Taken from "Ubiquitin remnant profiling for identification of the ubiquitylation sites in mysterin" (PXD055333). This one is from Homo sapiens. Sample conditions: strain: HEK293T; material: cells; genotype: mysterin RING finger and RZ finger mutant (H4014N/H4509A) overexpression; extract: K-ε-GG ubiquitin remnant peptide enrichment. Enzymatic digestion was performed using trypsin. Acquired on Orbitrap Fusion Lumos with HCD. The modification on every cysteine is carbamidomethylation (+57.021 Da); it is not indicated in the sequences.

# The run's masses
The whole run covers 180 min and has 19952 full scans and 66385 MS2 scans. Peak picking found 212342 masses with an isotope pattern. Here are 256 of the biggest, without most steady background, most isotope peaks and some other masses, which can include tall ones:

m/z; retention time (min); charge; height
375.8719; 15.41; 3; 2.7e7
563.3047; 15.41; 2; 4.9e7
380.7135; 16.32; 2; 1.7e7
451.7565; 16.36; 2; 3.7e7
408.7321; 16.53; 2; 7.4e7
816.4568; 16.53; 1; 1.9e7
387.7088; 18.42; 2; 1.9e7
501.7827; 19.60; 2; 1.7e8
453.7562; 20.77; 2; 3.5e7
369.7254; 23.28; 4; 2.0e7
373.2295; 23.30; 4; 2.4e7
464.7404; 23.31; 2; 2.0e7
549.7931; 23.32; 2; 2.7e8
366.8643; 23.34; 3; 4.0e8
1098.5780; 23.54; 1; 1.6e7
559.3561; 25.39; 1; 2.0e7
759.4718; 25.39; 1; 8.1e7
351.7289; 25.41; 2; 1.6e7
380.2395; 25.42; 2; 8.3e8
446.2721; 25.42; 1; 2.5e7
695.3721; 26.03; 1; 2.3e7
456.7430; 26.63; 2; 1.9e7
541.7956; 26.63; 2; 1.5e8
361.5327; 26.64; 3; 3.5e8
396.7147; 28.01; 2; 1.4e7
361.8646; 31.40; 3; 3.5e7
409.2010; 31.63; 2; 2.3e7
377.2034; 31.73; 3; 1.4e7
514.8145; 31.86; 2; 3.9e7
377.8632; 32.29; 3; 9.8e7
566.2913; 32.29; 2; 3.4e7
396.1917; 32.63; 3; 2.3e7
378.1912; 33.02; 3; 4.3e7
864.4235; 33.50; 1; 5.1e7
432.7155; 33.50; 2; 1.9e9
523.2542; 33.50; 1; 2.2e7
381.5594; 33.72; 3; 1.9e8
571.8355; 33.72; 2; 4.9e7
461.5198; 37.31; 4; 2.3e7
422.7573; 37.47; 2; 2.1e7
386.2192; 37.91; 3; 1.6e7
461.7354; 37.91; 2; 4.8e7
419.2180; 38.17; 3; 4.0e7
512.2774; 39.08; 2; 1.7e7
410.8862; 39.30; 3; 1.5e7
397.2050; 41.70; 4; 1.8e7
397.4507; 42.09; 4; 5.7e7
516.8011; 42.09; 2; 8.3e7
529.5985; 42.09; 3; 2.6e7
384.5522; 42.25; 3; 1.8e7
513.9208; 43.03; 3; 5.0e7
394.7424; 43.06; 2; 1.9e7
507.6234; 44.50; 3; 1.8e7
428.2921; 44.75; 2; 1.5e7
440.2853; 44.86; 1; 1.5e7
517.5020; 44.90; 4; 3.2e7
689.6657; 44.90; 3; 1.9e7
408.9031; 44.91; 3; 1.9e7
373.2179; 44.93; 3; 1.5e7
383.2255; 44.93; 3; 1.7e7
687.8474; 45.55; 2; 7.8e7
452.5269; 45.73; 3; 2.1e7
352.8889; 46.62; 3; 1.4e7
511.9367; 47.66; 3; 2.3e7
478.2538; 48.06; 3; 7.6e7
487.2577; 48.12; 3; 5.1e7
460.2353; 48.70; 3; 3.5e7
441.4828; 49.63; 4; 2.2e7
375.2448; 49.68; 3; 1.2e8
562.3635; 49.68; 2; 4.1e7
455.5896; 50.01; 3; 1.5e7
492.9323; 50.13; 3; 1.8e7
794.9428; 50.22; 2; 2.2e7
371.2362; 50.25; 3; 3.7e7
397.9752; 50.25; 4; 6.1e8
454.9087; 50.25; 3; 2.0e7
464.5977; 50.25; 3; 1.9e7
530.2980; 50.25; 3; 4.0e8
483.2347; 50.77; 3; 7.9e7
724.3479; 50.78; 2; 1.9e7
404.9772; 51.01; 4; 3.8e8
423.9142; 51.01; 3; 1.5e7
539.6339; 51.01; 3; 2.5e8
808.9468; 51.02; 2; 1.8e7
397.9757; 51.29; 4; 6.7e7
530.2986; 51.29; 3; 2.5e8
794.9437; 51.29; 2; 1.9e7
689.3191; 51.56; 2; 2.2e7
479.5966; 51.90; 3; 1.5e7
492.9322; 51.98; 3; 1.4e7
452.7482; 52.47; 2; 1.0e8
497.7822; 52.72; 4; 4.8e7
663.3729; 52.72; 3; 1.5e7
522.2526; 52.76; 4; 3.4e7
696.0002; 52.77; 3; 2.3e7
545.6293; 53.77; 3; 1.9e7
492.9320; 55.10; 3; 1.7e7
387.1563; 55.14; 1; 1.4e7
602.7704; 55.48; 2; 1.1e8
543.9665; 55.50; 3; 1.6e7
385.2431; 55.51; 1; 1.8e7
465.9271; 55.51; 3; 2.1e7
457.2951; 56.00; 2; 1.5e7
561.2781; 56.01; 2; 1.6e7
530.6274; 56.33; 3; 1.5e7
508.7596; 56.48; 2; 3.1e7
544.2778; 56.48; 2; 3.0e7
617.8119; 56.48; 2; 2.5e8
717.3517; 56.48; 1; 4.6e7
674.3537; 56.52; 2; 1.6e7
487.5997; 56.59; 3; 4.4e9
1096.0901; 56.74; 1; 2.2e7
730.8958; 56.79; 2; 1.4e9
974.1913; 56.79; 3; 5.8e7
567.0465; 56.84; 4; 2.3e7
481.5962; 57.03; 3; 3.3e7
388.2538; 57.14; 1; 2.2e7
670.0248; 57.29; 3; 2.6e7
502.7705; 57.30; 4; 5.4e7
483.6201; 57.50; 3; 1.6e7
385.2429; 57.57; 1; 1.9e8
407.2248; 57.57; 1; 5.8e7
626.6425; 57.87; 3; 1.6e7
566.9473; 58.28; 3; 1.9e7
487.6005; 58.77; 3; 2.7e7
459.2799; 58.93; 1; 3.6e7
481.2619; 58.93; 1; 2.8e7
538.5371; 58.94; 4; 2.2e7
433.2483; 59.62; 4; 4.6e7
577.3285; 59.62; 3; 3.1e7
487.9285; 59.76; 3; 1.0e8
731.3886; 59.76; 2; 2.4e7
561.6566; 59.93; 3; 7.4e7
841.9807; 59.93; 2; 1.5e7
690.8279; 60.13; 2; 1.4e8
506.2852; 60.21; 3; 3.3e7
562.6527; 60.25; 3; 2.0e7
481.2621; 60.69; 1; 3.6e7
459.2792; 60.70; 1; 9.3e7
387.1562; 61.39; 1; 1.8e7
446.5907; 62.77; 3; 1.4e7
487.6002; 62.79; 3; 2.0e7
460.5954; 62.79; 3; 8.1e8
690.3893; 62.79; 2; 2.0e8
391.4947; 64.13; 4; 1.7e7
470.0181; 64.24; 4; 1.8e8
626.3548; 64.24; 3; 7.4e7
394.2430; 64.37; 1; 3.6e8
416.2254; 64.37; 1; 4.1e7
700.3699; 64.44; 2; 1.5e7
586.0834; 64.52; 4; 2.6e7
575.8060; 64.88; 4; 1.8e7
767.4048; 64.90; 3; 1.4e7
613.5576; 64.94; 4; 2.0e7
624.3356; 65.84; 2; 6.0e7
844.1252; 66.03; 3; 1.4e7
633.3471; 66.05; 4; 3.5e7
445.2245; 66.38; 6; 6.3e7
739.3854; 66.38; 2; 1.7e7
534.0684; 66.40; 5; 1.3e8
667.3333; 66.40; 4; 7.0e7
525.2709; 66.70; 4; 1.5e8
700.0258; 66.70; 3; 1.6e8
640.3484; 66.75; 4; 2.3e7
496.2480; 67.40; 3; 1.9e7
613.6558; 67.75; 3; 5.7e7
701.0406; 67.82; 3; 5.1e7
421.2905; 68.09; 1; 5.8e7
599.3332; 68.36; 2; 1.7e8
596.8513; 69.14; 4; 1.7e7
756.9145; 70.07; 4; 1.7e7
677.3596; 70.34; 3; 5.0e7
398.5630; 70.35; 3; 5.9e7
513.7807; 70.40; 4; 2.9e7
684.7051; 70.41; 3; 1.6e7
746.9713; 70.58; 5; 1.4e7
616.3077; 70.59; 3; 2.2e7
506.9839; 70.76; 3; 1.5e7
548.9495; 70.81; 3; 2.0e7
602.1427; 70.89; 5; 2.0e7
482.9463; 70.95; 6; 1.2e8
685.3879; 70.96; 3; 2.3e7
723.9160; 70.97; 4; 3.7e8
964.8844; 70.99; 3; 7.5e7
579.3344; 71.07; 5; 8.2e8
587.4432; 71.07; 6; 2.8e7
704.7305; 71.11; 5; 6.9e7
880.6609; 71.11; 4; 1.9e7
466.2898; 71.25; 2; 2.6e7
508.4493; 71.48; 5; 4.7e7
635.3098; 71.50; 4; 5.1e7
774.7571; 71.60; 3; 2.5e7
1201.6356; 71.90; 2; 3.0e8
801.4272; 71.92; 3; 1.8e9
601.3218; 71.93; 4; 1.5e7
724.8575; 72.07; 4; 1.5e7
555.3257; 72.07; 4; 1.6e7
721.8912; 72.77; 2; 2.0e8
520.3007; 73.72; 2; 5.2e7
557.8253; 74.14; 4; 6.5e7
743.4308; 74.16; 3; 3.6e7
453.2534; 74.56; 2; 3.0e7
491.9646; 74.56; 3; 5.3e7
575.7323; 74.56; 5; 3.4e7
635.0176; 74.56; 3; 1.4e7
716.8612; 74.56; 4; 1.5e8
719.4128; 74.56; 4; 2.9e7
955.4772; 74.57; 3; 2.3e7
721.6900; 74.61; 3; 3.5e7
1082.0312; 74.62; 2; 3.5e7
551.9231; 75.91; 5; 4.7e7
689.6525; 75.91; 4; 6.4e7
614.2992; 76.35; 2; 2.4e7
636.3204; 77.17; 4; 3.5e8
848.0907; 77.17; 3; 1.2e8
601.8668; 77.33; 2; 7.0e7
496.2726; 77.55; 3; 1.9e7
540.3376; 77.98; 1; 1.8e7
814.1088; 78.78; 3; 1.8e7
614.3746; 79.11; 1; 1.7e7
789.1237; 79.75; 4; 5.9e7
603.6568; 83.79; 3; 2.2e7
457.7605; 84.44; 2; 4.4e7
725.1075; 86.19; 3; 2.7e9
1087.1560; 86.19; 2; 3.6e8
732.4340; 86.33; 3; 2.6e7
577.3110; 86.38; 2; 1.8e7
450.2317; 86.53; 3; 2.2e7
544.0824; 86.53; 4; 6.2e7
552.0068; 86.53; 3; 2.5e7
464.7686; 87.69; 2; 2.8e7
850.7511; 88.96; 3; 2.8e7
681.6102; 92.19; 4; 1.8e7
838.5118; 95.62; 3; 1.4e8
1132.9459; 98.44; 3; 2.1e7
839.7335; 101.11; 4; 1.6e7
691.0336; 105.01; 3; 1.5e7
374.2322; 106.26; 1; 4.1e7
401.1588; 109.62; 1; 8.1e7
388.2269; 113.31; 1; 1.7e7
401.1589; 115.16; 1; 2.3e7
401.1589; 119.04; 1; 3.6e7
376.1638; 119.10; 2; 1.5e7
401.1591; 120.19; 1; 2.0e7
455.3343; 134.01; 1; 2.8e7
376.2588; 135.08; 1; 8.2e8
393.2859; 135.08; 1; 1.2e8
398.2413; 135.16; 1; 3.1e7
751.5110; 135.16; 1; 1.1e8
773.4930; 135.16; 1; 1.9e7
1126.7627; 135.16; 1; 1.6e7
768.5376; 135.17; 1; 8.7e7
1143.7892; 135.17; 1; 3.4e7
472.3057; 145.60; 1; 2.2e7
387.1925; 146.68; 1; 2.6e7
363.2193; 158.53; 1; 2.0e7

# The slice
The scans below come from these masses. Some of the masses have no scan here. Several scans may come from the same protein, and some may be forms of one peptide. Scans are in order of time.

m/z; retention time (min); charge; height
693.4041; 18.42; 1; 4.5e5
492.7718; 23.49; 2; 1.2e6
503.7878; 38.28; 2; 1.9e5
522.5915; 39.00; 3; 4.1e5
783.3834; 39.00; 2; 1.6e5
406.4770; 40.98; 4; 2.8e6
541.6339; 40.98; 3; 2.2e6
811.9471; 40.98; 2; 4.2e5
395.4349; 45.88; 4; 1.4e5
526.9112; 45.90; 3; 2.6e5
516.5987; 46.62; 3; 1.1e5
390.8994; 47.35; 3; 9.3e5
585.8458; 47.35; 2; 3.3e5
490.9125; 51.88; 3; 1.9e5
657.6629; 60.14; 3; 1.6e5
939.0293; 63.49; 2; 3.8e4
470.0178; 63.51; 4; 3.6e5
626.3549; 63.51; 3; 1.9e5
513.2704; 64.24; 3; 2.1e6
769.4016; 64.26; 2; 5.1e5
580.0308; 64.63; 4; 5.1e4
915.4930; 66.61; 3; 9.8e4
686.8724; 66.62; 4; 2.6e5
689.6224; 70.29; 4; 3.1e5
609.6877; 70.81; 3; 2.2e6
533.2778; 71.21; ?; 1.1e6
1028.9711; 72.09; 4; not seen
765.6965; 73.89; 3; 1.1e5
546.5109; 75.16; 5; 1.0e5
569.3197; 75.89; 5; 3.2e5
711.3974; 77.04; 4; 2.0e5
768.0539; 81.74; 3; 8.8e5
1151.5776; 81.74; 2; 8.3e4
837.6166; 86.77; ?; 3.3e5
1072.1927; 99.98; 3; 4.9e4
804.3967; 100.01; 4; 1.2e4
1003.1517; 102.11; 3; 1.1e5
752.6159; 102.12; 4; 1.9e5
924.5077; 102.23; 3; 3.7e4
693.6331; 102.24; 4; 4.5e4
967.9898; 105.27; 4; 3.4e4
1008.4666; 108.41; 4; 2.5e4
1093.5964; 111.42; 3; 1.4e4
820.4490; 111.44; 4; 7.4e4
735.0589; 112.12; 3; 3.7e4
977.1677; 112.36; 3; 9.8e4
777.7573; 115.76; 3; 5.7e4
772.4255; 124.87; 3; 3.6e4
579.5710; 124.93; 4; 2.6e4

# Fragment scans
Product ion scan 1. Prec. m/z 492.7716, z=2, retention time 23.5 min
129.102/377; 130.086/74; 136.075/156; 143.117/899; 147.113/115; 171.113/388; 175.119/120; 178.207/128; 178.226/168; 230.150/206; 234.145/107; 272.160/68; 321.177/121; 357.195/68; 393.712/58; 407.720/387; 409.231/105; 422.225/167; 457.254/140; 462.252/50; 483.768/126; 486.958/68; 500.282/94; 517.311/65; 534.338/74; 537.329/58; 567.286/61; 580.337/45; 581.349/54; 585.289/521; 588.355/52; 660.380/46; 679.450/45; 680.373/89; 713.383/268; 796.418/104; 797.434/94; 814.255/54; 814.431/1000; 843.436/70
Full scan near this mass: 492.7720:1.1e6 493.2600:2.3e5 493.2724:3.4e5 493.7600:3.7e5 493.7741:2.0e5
Peak assignments:
| m/z | ion |
|---|---|
| 147.113 | y1 +K |
| 234.145 | y2 +S |
| 321.177 | y3 +S |
| 422.225 | y4 +T |
| 585.289 | y5 +Y |
| 713.383 | y6 +K |
| 357.195 | y6++ |
| 814.431 | y7 +T |
| 407.720 | y7++ |
| 457.254 | y8++ +V |
| 171.113 | b2 +AV |
| 272.160 | b3 +T |
| 129.102 | y1-H2O |
| 130.086 | y1-NH3 |
| 796.418 | y7-H2O |
| 143.117 | a2 |
| 483.768 | prec-H2O++ |
| 230.150 | int TK |
| 136.075 | immonium Y |
Assignment: AVTKYTSSK 99%
Source protein: Histone H2B type 1-D (H2BC5, P58876) (or a close relative)

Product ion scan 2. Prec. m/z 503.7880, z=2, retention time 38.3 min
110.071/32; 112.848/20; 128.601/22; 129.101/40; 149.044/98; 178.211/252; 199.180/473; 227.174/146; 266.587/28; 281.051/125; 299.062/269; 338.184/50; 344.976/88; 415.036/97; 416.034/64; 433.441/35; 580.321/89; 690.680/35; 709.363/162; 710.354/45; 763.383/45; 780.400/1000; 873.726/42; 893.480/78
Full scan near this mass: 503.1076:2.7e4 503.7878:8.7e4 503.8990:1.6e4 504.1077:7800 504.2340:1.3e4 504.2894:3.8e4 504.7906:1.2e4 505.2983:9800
Peak assignments:
| m/z | ion |
|---|---|
| 338.184 | y2 +YR |
| 580.321 | y3 +K(+114.04) |
| 709.363 | y4 +E |
| 780.400 | y5 +A |
| 893.480 | y6 +I |
| 227.174 | b2 +LI |
| 763.383 | y5-NH3 |
| 199.180 | a2 |
Assignment: LIAEK(+114.04)YR 99%
Source protein: Solute carrier family 12 member 7 (SLC12A7, Q9Y666)

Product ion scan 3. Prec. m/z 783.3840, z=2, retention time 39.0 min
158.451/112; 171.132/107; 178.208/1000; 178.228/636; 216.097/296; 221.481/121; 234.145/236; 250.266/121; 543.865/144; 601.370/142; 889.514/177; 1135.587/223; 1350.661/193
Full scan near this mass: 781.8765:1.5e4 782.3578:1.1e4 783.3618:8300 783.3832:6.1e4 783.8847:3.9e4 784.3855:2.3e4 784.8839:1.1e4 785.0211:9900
Peak assignments:
| m/z | ion |
|---|---|
| 234.145 | y2 +SK |
| 889.514 | y7 |
| 1135.587 | y9 +DM |
| 1350.661 | y11 +NT |
| 216.097 | b2 +SQ |
Assignment: SQNTDMVQK(+114.04)SVSK 90%
Source protein: Clathrin interactor 1 (CLINT1, Q14677)

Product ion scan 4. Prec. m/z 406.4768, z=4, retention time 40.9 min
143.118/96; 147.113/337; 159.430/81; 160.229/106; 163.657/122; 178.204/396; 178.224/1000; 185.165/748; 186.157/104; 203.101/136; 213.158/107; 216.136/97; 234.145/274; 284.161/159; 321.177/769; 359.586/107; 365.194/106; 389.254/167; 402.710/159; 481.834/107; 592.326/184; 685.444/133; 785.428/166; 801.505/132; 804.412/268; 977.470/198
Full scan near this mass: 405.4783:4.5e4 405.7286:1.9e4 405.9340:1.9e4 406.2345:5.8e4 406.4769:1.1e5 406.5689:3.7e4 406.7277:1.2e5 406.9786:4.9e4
Peak assignments:
| m/z | ion |
|---|---|
| 147.113 | y1 +K |
| 234.145 | y2 +S |
| 321.177 | y3 +S |
| 592.326 | y6 +TGI |
| 804.412 | y8 +PD |
| 402.710 | y8++ |
| 213.158 | b2 +VL |
| 216.136 | y2-H2O |
| 185.165 | a2 |
| 365.194 | int QVH |
Assignment: VLK(+114.04)QVHPDTGISSK 90%
Source protein: Histone H2B type 1-D (H2BC5, P58876) (or a close relative)

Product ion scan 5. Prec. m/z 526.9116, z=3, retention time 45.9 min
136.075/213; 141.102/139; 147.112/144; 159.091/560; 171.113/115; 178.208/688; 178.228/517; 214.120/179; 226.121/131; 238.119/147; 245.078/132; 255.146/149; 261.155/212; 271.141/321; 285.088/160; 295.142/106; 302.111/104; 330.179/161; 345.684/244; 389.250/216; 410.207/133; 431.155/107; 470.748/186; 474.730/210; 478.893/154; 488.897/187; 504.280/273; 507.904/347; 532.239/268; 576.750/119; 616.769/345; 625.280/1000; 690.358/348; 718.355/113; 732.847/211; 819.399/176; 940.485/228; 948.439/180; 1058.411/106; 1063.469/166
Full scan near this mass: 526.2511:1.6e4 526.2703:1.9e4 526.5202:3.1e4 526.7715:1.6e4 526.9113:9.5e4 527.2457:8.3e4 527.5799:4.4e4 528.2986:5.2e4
Peak assignments:
| m/z | ion |
|---|---|
| 147.112 | y1 +K |
| 261.155 | y2 +N |
| 389.250 | y3 +K |
| 504.280 | y4 +D |
| 690.358 | y5 +W |
| 345.684 | y5++ |
| 819.399 | y6 +E |
| 410.207 | y6++ |
| 948.439 | y7 +E |
| 474.730 | y7++ |
| 1063.469 | y8 +D |
| 532.239 | y8++ |
| 625.280 | y9++ +W |
| 330.179 | b2 +SK(+114.04) |
| 616.769 | y9-NH3++ |
| 1058.411 | b7-NH3 |
| 245.078 | int DE |
| 431.155 | int WDE |
| 159.091 | immonium W |
Assignment: SK(+114.04)WDEEWDKNK 99%
Source protein: Clathrin interactor 1 (CLINT1, Q14677)

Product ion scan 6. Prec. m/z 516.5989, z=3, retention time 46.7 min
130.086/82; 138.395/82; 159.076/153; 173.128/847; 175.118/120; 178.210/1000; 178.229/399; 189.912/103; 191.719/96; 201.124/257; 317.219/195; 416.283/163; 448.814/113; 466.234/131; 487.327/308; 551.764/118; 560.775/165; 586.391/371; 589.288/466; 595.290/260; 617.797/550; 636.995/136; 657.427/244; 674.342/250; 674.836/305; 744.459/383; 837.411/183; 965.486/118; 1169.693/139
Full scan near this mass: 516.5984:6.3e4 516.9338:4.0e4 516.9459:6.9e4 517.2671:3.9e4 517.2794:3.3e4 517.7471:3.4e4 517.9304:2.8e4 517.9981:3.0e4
Peak assignments:
| m/z | ion |
|---|---|
| 175.118 | y1 +R |
| 466.234 | y3 +YQ |
| 595.290 | y4 +E |
| 837.411 | y5 +K(+114.04) |
| 965.486 | y6 +Q |
| 589.288 | y8++ +PD |
| 617.797 | y9++ +G |
| 674.342 | y10++ +I |
| 201.124 | b2 +SL |
| 173.128 | a2 |
Assignment: SLIGPDQK(+114.04)EYQR 99%
Source protein: Dedicator of cytokinesis protein 7 (DOCK7, Q96N67)

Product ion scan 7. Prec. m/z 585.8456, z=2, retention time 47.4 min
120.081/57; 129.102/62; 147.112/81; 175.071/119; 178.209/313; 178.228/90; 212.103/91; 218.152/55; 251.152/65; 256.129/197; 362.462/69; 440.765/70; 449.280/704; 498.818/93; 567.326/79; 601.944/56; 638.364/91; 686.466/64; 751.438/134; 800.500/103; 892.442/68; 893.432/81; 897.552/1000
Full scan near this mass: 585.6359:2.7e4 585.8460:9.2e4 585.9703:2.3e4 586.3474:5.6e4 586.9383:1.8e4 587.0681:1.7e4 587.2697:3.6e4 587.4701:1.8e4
Peak assignments:
| m/z | ion |
|---|---|
| 147.112 | y1 +K |
| 218.152 | y2 +A |
| 686.466 | y5 +IK(+114.04)L |
| 800.500 | y6 +N |
| 897.552 | y7 +P |
| 449.280 | y7++ |
| 498.818 | y8++ +V |
| 175.071 | b2 +SS |
| 129.102 | y1-H2O |
| 440.765 | y7-NH3++ |
| 256.129 | b3-H2O |
| 212.103 | int PN |
| 567.326 | int PNIK(+114.04) |
Assignment: SSVPNIK(+114.04)LAK 99%
Source protein: Claudin-12 (CLDN12, P56749)

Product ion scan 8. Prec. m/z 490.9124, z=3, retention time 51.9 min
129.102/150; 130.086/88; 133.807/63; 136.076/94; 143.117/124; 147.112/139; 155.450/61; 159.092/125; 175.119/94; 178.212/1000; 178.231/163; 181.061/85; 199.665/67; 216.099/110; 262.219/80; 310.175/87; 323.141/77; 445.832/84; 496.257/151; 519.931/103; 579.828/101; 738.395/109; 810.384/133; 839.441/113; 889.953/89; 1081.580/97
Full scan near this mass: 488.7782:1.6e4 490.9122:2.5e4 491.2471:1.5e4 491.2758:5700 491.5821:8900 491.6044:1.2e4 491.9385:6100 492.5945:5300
Peak assignments:
| m/z | ion |
|---|---|
| 147.112 | y1 +K |
| 310.175 | y2 +Y |
| 496.257 | y3 +W |
| 738.395 | y4 +K(+114.04) |
| 839.441 | y5 +T |
| 1081.580 | y7 +EL |
| 216.099 | b2 +SQ |
| 129.102 | y1-H2O |
| 130.086 | y1-NH3 |
| 136.076 | immonium Y |
| 159.092 | immonium W |
Assignment: SQSSELTK(+114.04)WYK 99%
Source protein: HBS1-like protein (HBS1L, Q9Y450)

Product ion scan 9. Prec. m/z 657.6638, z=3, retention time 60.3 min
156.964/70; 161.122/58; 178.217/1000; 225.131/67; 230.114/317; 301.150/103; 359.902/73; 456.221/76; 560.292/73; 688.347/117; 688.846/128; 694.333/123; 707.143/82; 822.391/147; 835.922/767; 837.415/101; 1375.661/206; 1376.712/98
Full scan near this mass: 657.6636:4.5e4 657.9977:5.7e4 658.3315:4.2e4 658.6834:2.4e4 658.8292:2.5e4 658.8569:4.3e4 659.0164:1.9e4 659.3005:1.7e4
Peak assignments:
| m/z | ion |
|---|---|
| 694.333 | y5 |
| 822.391 | y6 +Q |
| 1375.661 | y10 |
| 688.347 | y10++ |
| 835.922 | y13++ +PPT |
| 230.114 | b2 +TQ |
| 301.150 | b3 +A |
| 688.846 | y10++ isotope |
Assignment: TQAPPTPDK(+114.04)VQMTWTR 90%
Source protein: Solute carrier family 12 member 7 (SLC12A7, Q9Y666)

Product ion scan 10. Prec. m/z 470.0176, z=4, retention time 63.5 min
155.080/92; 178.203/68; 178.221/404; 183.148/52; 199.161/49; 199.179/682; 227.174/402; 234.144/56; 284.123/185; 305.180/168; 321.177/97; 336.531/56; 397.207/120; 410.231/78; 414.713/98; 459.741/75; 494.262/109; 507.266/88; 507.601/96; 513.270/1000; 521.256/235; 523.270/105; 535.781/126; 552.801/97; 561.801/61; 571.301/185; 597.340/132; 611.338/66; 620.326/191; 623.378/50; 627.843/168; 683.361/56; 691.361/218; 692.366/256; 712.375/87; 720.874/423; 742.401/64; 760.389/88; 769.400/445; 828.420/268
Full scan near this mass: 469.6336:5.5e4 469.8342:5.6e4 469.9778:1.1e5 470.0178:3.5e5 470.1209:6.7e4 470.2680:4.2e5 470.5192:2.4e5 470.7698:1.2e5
Peak assignments:
| m/z | ion |
|---|---|
| 305.180 | y3 +GTK |
| 521.256 | y5 +SE |
| 620.326 | y6 +V |
| 691.361 | y7 +A |
| 828.420 | y8 +H |
| 414.713 | y8++ |
| 535.781 | y9++ +K(+114.04) |
| 571.301 | y10++ +A |
| 627.843 | y11++ +L |
| 692.366 | y12++ +E |
| 720.874 | y13++ +G |
| 769.400 | y14++ +P |
| 513.270 | y14+++ |
| 227.174 | b2 +LL |
| 623.378 | b6 |
| 683.361 | y12-H2O++ |
| 760.389 | y14-H2O++ |
| 199.179 | a2 |
| 155.080 | int PG |
| 284.123 | int PGE |
| 397.207 | int LPGE |
Assignment: LLLPGELAK(+114.04)HAVSEGTK 99%
Source protein: Histone H2B type 1-D (H2BC5, P58876) (or a close relative)

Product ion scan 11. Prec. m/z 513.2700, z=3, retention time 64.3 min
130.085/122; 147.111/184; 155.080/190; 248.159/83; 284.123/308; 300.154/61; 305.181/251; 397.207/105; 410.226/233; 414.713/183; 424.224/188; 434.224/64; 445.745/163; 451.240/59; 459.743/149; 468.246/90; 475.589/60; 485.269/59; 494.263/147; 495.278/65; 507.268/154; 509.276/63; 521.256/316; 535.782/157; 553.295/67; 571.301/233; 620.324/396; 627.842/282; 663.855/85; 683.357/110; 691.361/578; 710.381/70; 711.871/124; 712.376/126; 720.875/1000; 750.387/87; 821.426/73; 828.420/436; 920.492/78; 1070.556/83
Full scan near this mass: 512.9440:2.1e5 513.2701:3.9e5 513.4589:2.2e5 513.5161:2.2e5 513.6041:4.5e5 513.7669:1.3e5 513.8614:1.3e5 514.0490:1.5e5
Compared with scan 10, this peptide measures about 339.25 Da lighter. The peaks in common include scan 10's y6, y7, y8, y8++, y9++, y10++, y11++ and y13++. Shifted by that mass: that scan's b6 to 284.123 (b3 here).
Peak assignments:
| m/z | ion |
|---|---|
| 147.111 | y1 +K |
| 248.159 | y2 +T |
| 305.181 | y3 +G |
| 434.224 | y4 +E |
| 521.256 | y5 +S |
| 620.324 | y6 +V |
| 691.361 | y7 +A |
| 828.420 | y8 +H |
| 414.713 | y8++ |
| 1070.556 | y9 +K(+114.04) |
| 535.782 | y9++ |
| 571.301 | y10++ +A |
| 627.842 | y11++ +L |
| 720.875 | y13++ +GE |
| 155.080 | b2 +PG |
| 284.123 | b3 +E |
| 397.207 | b4 +L |
| 468.246 | b5 +A |
| 710.381 | b6 +K(+114.04) |
| 424.224 | b7++ +H |
| 459.743 | b8++ +A |
| 509.276 | b9++ +V |
| 130.085 | y1-NH3 |
| 683.357 | y12-H2O++ |
| 711.871 | y13-H2O++ |
| 507.268 | prec-H2O+++ |
| 300.154 | int GEL |
| 451.240 | int AK(+114.04)H |
| 712.376 | y13-H2O++ isotope |
Assignment: PGELAK(+114.04)HAVSEGTK 99%
Source protein: Histone H2B type 1-D (H2BC5, P58876) (or a close relative)

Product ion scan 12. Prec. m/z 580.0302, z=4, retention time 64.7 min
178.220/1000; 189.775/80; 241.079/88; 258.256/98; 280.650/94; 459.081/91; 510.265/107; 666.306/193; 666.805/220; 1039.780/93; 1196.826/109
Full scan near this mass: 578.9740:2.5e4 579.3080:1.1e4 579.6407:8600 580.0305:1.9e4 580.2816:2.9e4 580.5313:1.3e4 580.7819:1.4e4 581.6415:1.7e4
Peak assignments:
| m/z | ion |
|---|---|
| 666.306 | y11++ |
| 666.805 | y11++ isotope |
Assignment: K(+114.04)AYFSKFPGIWAHGDYCR 30%; else KAYFSK(+114.04)FPGIWAHGDYCR 30%; else other 40%
Source protein: Acetoacetyl-CoA synthetase (AACS, Q86V21), if the peptide is right

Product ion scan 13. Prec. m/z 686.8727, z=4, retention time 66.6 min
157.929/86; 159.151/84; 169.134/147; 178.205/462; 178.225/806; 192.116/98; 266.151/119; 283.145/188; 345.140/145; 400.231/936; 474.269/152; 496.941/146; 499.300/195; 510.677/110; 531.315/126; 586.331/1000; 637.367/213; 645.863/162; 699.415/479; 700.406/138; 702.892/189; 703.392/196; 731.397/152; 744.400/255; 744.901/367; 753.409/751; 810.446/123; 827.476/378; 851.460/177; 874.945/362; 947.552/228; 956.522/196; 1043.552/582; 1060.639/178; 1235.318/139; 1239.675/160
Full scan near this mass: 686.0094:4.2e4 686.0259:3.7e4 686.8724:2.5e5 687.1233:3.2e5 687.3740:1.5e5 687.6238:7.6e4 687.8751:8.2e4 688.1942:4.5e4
Peak assignments:
| m/z | ion |
|---|---|
| 400.231 | y3 +PQR |
| 499.300 | y4 +V |
| 586.331 | y5 +S |
| 699.415 | y6 +L |
| 827.476 | y7 +Q |
| 956.522 | y8 +E |
| 1043.552 | y9 +S |
| 1239.675 | y11 +PV |
| 947.552 | b8 |
| 474.269 | b8++ |
| 1060.639 | b9 +L |
| 645.863 | b11++ +TE |
| 702.892 | b12++ +N |
| 753.409 | b13++ +T |
| 851.460 | b15++ +PV |
| 810.446 | y7-NH3 |
| 744.400 | b13-H2O++ |
| 744.901 | b13-NH3++ |
| 345.140 | int TEN |
| 703.392 | b12++ isotope |
Assignment: AK(+114.04)AAIHQILTENTPVSEQLSVPQR 99%
Source protein: Tudor and KH domain-containing protein (TDRKH, Q9Y2W6)

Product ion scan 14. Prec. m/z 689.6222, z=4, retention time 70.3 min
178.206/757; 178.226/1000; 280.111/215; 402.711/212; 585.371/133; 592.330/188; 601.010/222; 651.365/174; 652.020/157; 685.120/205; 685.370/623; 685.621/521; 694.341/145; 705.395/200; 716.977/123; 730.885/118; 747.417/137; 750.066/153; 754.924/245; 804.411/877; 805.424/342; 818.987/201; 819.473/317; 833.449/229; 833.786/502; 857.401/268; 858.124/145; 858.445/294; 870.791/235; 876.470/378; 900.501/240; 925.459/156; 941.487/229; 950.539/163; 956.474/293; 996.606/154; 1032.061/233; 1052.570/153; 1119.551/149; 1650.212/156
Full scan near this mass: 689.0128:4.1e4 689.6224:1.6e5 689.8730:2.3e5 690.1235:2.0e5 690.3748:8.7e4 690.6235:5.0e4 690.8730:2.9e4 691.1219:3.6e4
Against scan 4, the neutral mass is about 1132.58 Da heavier. The peaks in common include scan 4's y6, y8 and y8++.
Peak assignments:
| m/z | ion |
|---|---|
| 592.330 | y6 |
| 804.411 | y8 +PD |
| 402.711 | y8++ |
| 941.487 | y9 +H |
| 705.395 | y13++ |
| 754.924 | y14++ +V |
| 818.987 | y15++ +K |
| 900.501 | y16++ +Y |
| 833.449 | y22+++ |
| 876.470 | y23+++ +E |
| 694.341 | b6 |
| 857.401 | b7 +Y |
| 956.474 | b8 +V |
| 1119.551 | b9 +Y |
| 651.365 | b16+++ |
| 685.120 | prec-H2O++++ |
| 685.370 | prec-NH3++++ |
| 685.621 | prec-NH3++++ isotope |
| 833.786 | y22+++ isotope |
Assignment: KESYSVYVYKVLKQVHPDTGISSK 90%
Source protein: Histone H2B type 1-D (H2BC5, P58876) (or a close relative)

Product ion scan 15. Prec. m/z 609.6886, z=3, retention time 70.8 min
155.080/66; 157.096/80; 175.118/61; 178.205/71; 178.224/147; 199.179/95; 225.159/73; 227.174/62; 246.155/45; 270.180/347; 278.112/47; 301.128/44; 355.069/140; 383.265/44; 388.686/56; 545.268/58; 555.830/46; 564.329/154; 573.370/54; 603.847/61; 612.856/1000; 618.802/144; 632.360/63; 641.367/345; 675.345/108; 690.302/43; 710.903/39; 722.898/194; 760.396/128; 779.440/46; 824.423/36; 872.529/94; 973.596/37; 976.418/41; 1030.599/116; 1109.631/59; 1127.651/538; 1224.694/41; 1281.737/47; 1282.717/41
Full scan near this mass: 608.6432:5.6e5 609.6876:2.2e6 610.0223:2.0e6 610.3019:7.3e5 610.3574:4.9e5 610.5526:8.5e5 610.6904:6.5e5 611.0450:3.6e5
Peak assignments:
| m/z | ion |
|---|---|
| 175.118 | y1 +R |
| 246.155 | y2 +A |
| 573.370 | y5 +TLL |
| 872.529 | y7 +GK(+114.04) |
| 1030.599 | y9 +GT |
| 1127.651 | y10 +P |
| 564.329 | y10++ |
| 1224.694 | y11 +P |
| 612.856 | y11++ |
| 641.367 | y12++ +G |
| 722.898 | y13++ +Y |
| 779.440 | y14++ +L |
| 157.096 | b2 +GV |
| 270.180 | b3 +L |
| 383.265 | b4 +L |
| 1109.631 | y10-H2O |
| 603.847 | y11-H2O++ |
| 632.360 | y12-H2O++ |
| 155.080 | int GP |
| 199.179 | int LL-CO |
| 227.174 | int LL |
Assignment: GVLLYGPPGTGK(+114.04)TLLAR 99%
Source protein: 26S proteasome regulatory subunit 8 (PSMC5, P62195)

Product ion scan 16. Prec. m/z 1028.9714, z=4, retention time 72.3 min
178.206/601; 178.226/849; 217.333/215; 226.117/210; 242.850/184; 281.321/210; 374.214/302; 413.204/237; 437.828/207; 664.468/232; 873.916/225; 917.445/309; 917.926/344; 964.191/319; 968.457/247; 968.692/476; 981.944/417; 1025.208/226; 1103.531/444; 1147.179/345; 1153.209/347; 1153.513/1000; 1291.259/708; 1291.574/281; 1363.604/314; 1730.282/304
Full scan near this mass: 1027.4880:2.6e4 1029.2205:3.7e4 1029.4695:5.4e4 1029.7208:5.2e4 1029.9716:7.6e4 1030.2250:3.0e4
Peak assignments:
| m/z | ion |
|---|---|
| 374.214 | y3 +QAR |
| 873.916 | y16++ |
| 917.445 | y17++ +S |
| 981.944 | y18++ +E |
| 1363.604 | y24++ |
| 1730.282 | b30-H2O++ |
Assignment: DK(+114.04)PSVEPVEEYDYEDLKESSNSVSNHQLSGFDQAR 50%; else DKPSVEPVEEYDYEDLK(+114.04)ESSNSVSNHQLSGFDQAR 10%; else other 40%
Source protein: HBS1-like protein (HBS1L, Q9Y450), if the peptide is right

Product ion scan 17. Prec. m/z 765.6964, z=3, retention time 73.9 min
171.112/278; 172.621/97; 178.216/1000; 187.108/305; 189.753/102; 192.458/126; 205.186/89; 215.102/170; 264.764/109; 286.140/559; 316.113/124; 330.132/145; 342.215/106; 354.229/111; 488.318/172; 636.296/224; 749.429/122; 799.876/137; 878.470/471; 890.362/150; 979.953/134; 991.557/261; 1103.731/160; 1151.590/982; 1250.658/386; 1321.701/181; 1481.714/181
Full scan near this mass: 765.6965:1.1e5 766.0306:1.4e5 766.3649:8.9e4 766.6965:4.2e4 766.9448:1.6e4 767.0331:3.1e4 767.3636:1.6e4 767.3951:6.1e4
Peak assignments:
| m/z | ion |
|---|---|
| 488.318 | y3 +K(+114.04)VK |
| 749.429 | y5 +NF |
| 878.470 | y6 +E |
| 991.557 | y7 +I |
| 1151.590 | y8 +C |
| 1250.658 | y9 +V |
| 1321.701 | y10 +A |
| 1481.714 | y11 +C |
| 171.112 | b2 +GI |
| 286.140 | b3 +D |
| 187.108 | int DV-CO |
| 215.102 | int DV |
| 316.113 | int DAE |
| 342.215 | int K(+114.04)V |
Assignment: GIDVDAENCAVCIENFK(+114.04)VK 98%
Source protein: E3 ubiquitin-protein ligase RNF149 (RNF149, Q8NC42)

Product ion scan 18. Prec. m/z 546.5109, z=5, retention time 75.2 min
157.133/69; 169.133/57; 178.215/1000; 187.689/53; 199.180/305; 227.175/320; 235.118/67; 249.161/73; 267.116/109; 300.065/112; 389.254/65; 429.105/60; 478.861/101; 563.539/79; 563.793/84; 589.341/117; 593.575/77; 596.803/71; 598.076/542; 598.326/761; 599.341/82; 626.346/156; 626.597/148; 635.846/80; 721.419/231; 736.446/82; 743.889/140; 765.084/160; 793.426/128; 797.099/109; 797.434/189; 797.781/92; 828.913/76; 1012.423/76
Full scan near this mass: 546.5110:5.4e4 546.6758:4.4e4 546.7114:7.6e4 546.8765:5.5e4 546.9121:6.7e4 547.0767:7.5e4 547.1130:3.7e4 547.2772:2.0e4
Peak assignments:
| m/z | ion |
|---|---|
| 635.846 | y12++ |
| 743.889 | y14++ +SE |
| 793.426 | y15++ +V |
| 797.099 | y23+++ |
| 227.175 | b2 +LL |
| 736.446 | b7 |
| 598.326 | y11-H2O++ |
| 721.419 | b14-NH3++ |
| 199.180 | a2 |
| 797.434 | y23+++ isotope |
Assignment: LLLPGELAKHAVSEGTKAVTKYTSSK 60%; else other 40%
Source protein: Histone H2B type 1-D (H2BC5, P58876) (or a close relative), if the peptide is right

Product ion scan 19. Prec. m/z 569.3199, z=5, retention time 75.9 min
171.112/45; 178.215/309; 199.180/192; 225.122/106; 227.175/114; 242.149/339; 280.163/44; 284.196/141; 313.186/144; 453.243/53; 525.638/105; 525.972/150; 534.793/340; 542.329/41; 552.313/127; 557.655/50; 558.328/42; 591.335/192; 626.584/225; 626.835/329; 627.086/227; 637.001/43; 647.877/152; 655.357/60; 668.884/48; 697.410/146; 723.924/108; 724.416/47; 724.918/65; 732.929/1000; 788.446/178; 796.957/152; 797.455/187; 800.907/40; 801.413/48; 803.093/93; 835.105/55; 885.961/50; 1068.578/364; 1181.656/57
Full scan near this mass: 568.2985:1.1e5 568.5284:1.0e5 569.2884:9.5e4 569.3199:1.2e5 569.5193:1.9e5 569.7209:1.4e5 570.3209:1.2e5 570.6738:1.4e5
Peak assignments:
| m/z | ion |
|---|---|
| 800.907 | y14++ |
| 885.961 | y16++ +AV |
| 835.105 | y23+++ |
| 227.175 | b2 +LL |
| 655.357 | y11-H2O++ |
| 199.180 | a2 |
| 801.413 | y14++ isotope |
Assignment: LLLPGELAKHAVSEGTKAVTKYTSSK(+114.04) 25%; else LLLPGELAKHAVSEGTK(+114.04)AVTKYTSSK 20%; else LLLPGELAKHAVSEGTKAVTK(+114.04)YTSSK 10%; else other 45%
Source protein: Histone H2B type 1-D (H2BC5, P58876) (or a close relative), if the peptide is right

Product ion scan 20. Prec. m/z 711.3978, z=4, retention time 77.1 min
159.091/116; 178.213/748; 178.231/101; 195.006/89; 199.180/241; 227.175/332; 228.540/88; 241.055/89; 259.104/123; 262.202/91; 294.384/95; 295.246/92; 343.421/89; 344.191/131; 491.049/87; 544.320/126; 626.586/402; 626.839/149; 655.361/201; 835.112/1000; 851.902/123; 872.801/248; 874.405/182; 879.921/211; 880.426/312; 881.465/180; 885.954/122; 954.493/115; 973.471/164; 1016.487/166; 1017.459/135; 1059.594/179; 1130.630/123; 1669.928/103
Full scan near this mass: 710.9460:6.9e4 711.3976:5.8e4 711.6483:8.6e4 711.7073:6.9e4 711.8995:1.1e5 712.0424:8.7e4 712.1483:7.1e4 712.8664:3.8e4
Peak assignments:
| m/z | ion |
|---|---|
| 885.954 | y16++ |
| 954.493 | y17++ +H |
| 835.112 | y23+++ |
| 626.586 | y23++++ |
| 872.801 | y24+++ +L |
| 227.175 | b2 +LL |
| 655.361 | y11-H2O++ |
| 199.180 | a2 |
| 626.839 | y23++++ isotope |
Assignment: LLLPGELAKHAVSEGTK(+114.04)AVTKYTSSK 20%; else LLLPGELAKHAVSEGTKAVTKYTSSK(+114.04) 20%; else LLLPGELAKHAVSEGTKAVTK(+114.04)YTSSK 15%; else other 45%
Source protein: Histone H2B type 1-D (H2BC5, P58876) (or a close relative), if the peptide is right

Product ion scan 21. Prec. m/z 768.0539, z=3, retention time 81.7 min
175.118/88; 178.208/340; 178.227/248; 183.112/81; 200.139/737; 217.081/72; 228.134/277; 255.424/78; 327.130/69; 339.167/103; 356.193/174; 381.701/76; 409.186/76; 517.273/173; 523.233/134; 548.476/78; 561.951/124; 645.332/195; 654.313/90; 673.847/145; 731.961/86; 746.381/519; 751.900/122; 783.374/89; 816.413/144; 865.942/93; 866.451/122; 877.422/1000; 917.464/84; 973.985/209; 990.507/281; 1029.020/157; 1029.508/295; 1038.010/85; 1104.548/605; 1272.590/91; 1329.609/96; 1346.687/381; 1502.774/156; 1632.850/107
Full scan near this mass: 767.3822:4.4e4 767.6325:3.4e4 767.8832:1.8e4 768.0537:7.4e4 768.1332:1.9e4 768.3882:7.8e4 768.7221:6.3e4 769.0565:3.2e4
Peak assignments:
| m/z | ion |
|---|---|
| 175.118 | y1 +R |
| 517.273 | y4 +NVE |
| 645.332 | y5 +Q |
| 746.381 | y6 +T |
| 877.422 | y7 +M |
| 990.507 | y8 +I |
| 1104.548 | y9 +N |
| 1346.687 | y10 +K(+114.04) |
| 673.847 | y10++ |
| 1502.774 | y12 +GV |
| 816.413 | y13++ +E |
| 865.942 | y14++ +V |
| 973.985 | y16++ +SE |
| 1038.010 | y17++ +Q |
| 228.134 | b2 +NL |
| 356.193 | b3 +Q |
| 1029.508 | y17-NH3++ |
| 339.167 | b3-NH3 |
| 654.313 | b6-NH3 |
| 200.139 | a2 |
| 217.081 | int SE |
| 866.451 | y14++ isotope |
Assignment: NLQSEVEGVK(+114.04)NIMTQNVER 99%
Source protein: Vesicle-associated membrane protein 8 (VAMP8, Q9BV40)

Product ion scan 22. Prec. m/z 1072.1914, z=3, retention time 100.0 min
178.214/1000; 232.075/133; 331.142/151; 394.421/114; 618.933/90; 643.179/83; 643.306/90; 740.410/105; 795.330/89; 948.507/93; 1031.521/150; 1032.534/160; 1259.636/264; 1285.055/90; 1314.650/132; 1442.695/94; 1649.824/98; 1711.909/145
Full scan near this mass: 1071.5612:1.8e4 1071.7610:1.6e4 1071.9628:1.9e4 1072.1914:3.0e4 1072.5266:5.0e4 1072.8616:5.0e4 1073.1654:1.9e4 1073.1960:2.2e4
Peak assignments:
| m/z | ion |
|---|---|
| 740.410 | y5 |
| 1031.521 | y7 +YQ |
| 1259.636 | y9 +DL |
| 1711.909 | y13 |
| 948.507 | y15++ +PS |
| 1442.695 | y25++ |
| 232.075 | b2 +CA |
| 331.142 | b3 +V |
Assignment: CAVGSILSEGEESPSPELIDLYQK(+114.04)FGFK 90%
Source protein: Testis-expressed protein 264 (TEX264, Q9Y6I9)

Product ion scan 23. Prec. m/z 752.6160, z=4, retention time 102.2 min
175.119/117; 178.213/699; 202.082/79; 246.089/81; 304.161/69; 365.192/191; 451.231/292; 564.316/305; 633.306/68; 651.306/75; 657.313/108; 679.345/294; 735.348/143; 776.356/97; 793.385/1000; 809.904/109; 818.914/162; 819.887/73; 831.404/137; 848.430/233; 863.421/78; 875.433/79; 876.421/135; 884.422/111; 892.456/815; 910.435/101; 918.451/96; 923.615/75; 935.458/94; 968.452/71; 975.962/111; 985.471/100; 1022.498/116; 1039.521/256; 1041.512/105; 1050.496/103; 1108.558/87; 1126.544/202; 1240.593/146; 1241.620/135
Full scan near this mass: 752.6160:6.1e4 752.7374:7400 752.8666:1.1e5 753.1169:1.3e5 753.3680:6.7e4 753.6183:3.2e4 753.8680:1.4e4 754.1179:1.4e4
Peak assignments:
| m/z | ion |
|---|---|
| 175.119 | y1 +R |
| 304.161 | y2 +E |
| 451.231 | y3 +F |
| 564.316 | y4 +I |
| 679.345 | y5 +D |
| 793.385 | y6 +N |
| 892.456 | y7 +V |
| 1039.521 | y8 +F |
| 1126.544 | y9 +S |
| 1240.593 | y10 +N |
| 365.192 | b3 +QVH |
| 735.348 | b7 |
| 848.430 | b8 +I |
| 935.458 | b9 +S |
| 1022.498 | b10 +S |
| 818.914 | b15++ |
| 884.422 | b16++ +M |
| 776.356 | y6-NH3 |
| 875.433 | y7-NH3 |
| 1108.558 | y9-H2O |
| 863.421 | y15-H2O++ |
| 831.404 | b8-NH3 |
| 809.904 | b15-H2O++ |
| 975.962 | b18-H2O++ |
| 202.082 | int NS |
| 246.089 | int MN |
Assignment: QVHPDTGISSK(+114.04)AMGIMNSFVNDIFER 99%
Source protein: Histone H2B type 1-D (H2BC5, P58876) (or a close relative)

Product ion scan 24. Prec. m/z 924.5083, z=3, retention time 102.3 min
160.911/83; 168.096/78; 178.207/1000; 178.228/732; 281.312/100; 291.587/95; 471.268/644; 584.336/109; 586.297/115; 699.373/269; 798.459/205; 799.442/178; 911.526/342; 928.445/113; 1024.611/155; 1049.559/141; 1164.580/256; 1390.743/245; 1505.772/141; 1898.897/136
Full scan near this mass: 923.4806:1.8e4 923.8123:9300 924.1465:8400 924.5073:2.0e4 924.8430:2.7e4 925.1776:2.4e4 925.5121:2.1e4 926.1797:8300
Peak assignments:
| m/z | ion |
|---|---|
| 471.268 | y4 |
| 586.297 | y5 +D |
| 699.373 | y6 +L |
| 798.459 | y7 +V |
| 911.526 | y8 +L |
| 1024.611 | y9 +L |
| 1049.559 | b9 |
| 1164.580 | b10 +D |
| 1390.743 | b12 +LI |
| 1505.772 | b13 +D |
Assignment: AYVRDPYALDLIDK(+114.04)LLVLDPAQR 90%
Source protein: Cyclin-dependent kinase 9 (CDK9, P50750)

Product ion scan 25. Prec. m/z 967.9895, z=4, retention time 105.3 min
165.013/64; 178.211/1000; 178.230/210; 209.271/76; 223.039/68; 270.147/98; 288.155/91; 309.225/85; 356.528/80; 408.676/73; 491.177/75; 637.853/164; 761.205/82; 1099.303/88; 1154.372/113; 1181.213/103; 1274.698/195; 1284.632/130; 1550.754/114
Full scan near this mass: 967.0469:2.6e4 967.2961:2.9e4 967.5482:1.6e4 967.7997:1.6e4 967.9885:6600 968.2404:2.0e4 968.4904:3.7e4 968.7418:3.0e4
Peak assignments:
| m/z | ion |
|---|---|
| 1274.698 | y10 |
| 637.853 | y10++ |
| 1284.632 | y21++ |
| 288.155 | b3 +SSI |
| 270.147 | b3-H2O |
Assignment: SSILLGSISGGTDIISCFMGHNFSLPVYK(+114.04)GEIQAR 60%; else other 40%
Source protein: Acetoacetyl-CoA synthetase (AACS, Q86V21), if the peptide is right

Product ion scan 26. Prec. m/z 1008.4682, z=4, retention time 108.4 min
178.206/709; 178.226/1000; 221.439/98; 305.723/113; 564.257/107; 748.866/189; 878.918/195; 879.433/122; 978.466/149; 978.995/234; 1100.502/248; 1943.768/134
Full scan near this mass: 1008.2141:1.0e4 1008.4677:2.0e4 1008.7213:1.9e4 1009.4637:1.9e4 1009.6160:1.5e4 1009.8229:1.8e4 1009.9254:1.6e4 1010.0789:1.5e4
Peak assignments:
| m/z | ion |
|---|---|
| 748.866 | y10++ |
| 978.466 | y14++ |
| 1100.502 | y16++ +ED |
Assignment: FGSSEIYNIVESFEEVEDSLCVPQYNK(+114.04)YREER via the M+1 peak 60%; else other 40%
Source protein: Acetoacetyl-CoA synthetase (AACS, Q86V21), if the peptide is right

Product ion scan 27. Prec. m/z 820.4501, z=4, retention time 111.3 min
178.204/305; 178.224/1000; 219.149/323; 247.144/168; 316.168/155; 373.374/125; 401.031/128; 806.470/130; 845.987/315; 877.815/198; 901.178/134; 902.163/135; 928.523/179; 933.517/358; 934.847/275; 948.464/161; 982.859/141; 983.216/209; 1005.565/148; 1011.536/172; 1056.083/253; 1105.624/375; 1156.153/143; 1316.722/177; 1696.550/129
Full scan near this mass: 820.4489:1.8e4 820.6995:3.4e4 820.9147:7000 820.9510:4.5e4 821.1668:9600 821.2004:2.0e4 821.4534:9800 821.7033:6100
Peak assignments:
| m/z | ion |
|---|---|
| 845.987 | y14++ |
| 1005.565 | y17++ +ATF |
| 1056.083 | y18++ +T |
| 1105.624 | y19++ +V |
| 901.178 | y24+++ |
| 933.517 | y25+++ +P |
| 247.144 | b2 +VF |
| 316.168 | b3-H2O |
| 219.149 | a2 |
Assignment: VFSFPAPSHVVTATFPYTTILSIWLATRR 90%
Source protein: Testis-expressed protein 264 (TEX264, Q9Y6I9)

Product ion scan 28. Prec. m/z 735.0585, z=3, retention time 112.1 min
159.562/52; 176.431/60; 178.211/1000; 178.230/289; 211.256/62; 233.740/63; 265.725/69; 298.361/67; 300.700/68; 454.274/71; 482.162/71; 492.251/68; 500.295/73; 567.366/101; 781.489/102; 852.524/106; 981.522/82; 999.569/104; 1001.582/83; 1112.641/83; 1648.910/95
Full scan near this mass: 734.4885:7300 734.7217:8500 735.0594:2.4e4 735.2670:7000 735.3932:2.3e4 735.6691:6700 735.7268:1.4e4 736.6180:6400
Peak assignments:
| m/z | ion |
|---|---|
| 454.274 | y4 |
| 567.366 | y5 +L |
| 781.489 | y7 +TI |
| 852.524 | y8 +A |
| 999.569 | y9 +M(+15.99) |
| 1112.641 | y10 +L |
Assignment: QNSFVAEAMLLM(+15.99)ATILHLGK 85%; else other 15%
Source protein: Coatomer subunit beta (COPB1, P53618)

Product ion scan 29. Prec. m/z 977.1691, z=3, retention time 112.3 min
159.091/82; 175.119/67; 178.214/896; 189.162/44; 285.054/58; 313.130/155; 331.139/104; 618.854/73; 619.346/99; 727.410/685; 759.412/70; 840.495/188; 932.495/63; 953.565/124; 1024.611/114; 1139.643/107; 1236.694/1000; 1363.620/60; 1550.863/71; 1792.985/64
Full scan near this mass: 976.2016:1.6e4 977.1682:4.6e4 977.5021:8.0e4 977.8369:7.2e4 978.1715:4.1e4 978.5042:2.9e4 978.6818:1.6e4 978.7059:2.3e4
Peak assignments:
| m/z | ion |
|---|---|
| 175.119 | y1 +R |
| 727.410 | y6 |
| 840.495 | y7 +L |
| 953.565 | y8 +L |
| 1024.611 | y9 +A |
| 1139.643 | y10 +D |
| 1236.694 | y11 +P |
| 618.854 | y11++ |
| 1550.863 | y14 +NSL |
| 1792.985 | y15 +K(+114.04) |
| 331.139 | b3 +GSW |
| 313.130 | b3-H2O |
| 159.091 | immonium W |
Assignment: GSWACSIFDLK(+114.04)NSLPDALLPNLLDR 90%
Source protein: Dedicator of cytokinesis protein 7 (DOCK7, Q96N67)

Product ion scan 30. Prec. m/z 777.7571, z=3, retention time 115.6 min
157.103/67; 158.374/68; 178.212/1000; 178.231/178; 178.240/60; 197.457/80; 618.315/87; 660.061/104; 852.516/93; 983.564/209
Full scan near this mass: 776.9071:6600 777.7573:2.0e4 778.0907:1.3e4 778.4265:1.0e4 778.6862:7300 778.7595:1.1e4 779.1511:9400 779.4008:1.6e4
Peak assignments:
| m/z | ion |
|---|---|
| 852.516 | y8 |
| 983.564 | y9 +M |
| 618.315 | b11++ |
Assignment: KQNSFVAEAM(+15.99)LLMATILHLGK 55%; else other 45%
Source protein: Coatomer subunit beta (COPB1, P53618), if the peptide is right

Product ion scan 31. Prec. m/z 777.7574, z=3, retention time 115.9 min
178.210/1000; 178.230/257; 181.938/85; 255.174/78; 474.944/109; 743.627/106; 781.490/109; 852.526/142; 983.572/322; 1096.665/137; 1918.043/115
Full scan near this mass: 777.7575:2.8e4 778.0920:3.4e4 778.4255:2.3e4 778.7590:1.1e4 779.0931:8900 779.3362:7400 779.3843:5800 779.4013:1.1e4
Peak assignments:
| m/z | ion |
|---|---|
| 781.490 | y7 |
| 852.526 | y8 +A |
| 983.572 | y9 +M |
| 1096.665 | y10 +L |
Assignment: KQNSFVAEAM(+15.99)LLMATILHLGK 60%; else other 40%
Source protein: Coatomer subunit beta (COPB1, P53618), if the peptide is right

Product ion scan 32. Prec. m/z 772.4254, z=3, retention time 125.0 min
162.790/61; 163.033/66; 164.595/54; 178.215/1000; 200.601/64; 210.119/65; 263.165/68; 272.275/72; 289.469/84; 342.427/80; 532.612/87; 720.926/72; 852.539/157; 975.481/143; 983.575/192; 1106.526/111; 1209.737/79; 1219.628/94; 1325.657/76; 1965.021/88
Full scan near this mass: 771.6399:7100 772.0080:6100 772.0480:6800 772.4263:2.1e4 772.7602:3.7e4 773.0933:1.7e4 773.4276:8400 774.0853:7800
Peak assignments:
| m/z | ion |
|---|---|
| 852.539 | y8 |
| 983.575 | y9 +M |
| 1209.737 | y11 +LL |
| 975.481 | b9 |
| 1106.526 | b10 +M |
| 1219.628 | b11 +L |
Assignment: KQNSFVAEAMLLMATILHLGK 90%
Source protein: Coatomer subunit beta (COPB1, P53618)

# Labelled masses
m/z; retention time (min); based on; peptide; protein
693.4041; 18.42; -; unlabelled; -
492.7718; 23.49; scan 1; AVTKYTSSK; H2BC5 (or a close relative)
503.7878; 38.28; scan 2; LIAEK(+114.04)YR; SLC12A7
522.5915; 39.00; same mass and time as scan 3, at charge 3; SQNTDMVQK(+114.04)SVSK; CLINT1
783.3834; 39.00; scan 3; SQNTDMVQK(+114.04)SVSK; CLINT1
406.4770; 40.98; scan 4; VLK(+114.04)QVHPDTGISSK; H2BC5 (or a close relative)
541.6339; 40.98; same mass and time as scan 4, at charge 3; VLK(+114.04)QVHPDTGISSK; H2BC5 (or a close relative)
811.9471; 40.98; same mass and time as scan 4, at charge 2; VLK(+114.04)QVHPDTGISSK; H2BC5 (or a close relative)
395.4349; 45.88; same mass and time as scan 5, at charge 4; SK(+114.04)WDEEWDKNK; CLINT1
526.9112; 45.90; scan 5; SK(+114.04)WDEEWDKNK; CLINT1
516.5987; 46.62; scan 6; SLIGPDQK(+114.04)EYQR; DOCK7
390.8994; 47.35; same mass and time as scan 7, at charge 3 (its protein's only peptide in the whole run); SSVPNIK(+114.04)LAK; CLDN12 (rests on one peptide)
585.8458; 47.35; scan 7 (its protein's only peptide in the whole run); SSVPNIK(+114.04)LAK; CLDN12 (rests on one peptide)
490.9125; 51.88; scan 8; SQSSELTK(+114.04)WYK; HBS1L
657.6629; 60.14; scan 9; TQAPPTPDK(+114.04)VQMTWTR; SLC12A7
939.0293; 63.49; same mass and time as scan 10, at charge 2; LLLPGELAK(+114.04)HAVSEGTK; H2BC5 (or a close relative)
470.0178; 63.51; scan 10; LLLPGELAK(+114.04)HAVSEGTK; H2BC5 (or a close relative)
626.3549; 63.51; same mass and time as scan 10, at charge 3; LLLPGELAK(+114.04)HAVSEGTK; H2BC5 (or a close relative)
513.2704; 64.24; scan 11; PGELAK(+114.04)HAVSEGTK; H2BC5 (or a close relative)
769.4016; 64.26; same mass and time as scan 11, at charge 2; PGELAK(+114.04)HAVSEGTK; H2BC5 (or a close relative)
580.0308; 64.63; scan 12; K(+114.04)AYFSKFPGIWAHGDYCR (only a guess); AACS, if the peptide is right
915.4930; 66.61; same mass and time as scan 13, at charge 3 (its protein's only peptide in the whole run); AK(+114.04)AAIHQILTENTPVSEQLSVPQR; TDRKH (rests on one peptide)
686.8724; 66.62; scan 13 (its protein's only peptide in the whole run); AK(+114.04)AAIHQILTENTPVSEQLSVPQR; TDRKH (rests on one peptide)
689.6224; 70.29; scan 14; KESYSVYVYKVLKQVHPDTGISSK; H2BC5 (or a close relative)
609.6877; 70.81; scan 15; GVLLYGPPGTGK(+114.04)TLLAR; PSMC5
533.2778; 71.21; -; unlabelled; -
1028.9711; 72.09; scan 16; DK(+114.04)PSVEPVEEYDYEDLKESSNSVSNHQLSGFDQAR (only a guess); HBS1L, if the peptide is right
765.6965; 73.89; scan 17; GIDVDAENCAVCIENFK(+114.04)VK; RNF149
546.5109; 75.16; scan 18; LLLPGELAKHAVSEGTKAVTKYTSSK (uncertain); H2BC5 (or a close relative), if the peptide is right
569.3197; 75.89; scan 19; LLLPGELAKHAVSEGTKAVTKYTSSK(+114.04) (only a guess); H2BC5 (or a close relative), if the peptide is right
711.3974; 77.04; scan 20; LLLPGELAKHAVSEGTK(+114.04)AVTKYTSSK (only a guess); H2BC5 (or a close relative), if the peptide is right
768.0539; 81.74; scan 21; NLQSEVEGVK(+114.04)NIMTQNVER; VAMP8
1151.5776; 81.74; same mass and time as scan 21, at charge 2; NLQSEVEGVK(+114.04)NIMTQNVER; VAMP8
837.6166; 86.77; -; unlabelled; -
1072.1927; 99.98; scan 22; CAVGSILSEGEESPSPELIDLYQK(+114.04)FGFK; TEX264
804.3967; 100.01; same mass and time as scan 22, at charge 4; CAVGSILSEGEESPSPELIDLYQK(+114.04)FGFK; TEX264
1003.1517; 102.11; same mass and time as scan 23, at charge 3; QVHPDTGISSK(+114.04)AMGIMNSFVNDIFER; H2BC5 (or a close relative)
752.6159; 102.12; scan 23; QVHPDTGISSK(+114.04)AMGIMNSFVNDIFER; H2BC5 (or a close relative)
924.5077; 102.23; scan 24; AYVRDPYALDLIDK(+114.04)LLVLDPAQR; CDK9
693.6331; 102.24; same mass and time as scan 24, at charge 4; AYVRDPYALDLIDK(+114.04)LLVLDPAQR; CDK9
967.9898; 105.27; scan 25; SSILLGSISGGTDIISCFMGHNFSLPVYK(+114.04)GEIQAR (uncertain); AACS, if the peptide is right
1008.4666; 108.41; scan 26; FGSSEIYNIVESFEEVEDSLCVPQYNK(+114.04)YREER via the M+1 peak (uncertain); AACS, if the peptide is right
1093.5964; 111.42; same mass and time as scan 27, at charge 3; VFSFPAPSHVVTATFPYTTILSIWLATRR; TEX264
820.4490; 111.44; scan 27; VFSFPAPSHVVTATFPYTTILSIWLATRR; TEX264
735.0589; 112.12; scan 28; QNSFVAEAMLLM(+15.99)ATILHLGK; COPB1
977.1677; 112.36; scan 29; GSWACSIFDLK(+114.04)NSLPDALLPNLLDR; DOCK7
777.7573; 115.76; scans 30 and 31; KQNSFVAEAM(+15.99)LLMATILHLGK (uncertain); COPB1, if the peptide is right
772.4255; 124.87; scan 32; KQNSFVAEAMLLMATILHLGK; COPB1
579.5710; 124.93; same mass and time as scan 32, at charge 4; KQNSFVAEAMLLMATILHLGK; COPB1

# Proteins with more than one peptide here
- Scans 1, 4, 10, 11, 14 and 23: 6 peptides of Histone H2B type 1-D (H2BC5, P58876). These scans cover residues 35-73 and 101-126 of its 126 residues. Each could also come from a close relative. Scans 18, 19 and 20 may belong here too.
- Scans 2 and 9: 2 peptides of Solute carrier family 12 member 7 (SLC12A7, Q9Y666). These scans cover residues 968-983 and 986-992 of its 1083 residues.
- Scans 3 and 5: 2 peptides of Clathrin interactor 1 (CLINT1, Q14677). These scans cover residues 182-192 and 459-471 of its 625 residues.
- Scans 6 and 29: 2 peptides of Dedicator of cytokinesis protein 7 (DOCK7, Q96N67). These scans cover residues 189-213 and 2081-2092 of its 2140 residues.
- Scans 22 and 27: 2 peptides of Testis-expressed protein 264 (TEX264, Q9Y6I9). These scans cover residues 94-150 of its 313 residues.
- Scans 28 and 32: 2 peptides of Coatomer subunit beta (COPB1, P53618). These scans cover residues 577-597 of its 953 residues. Scans 30 and 31 may belong here too.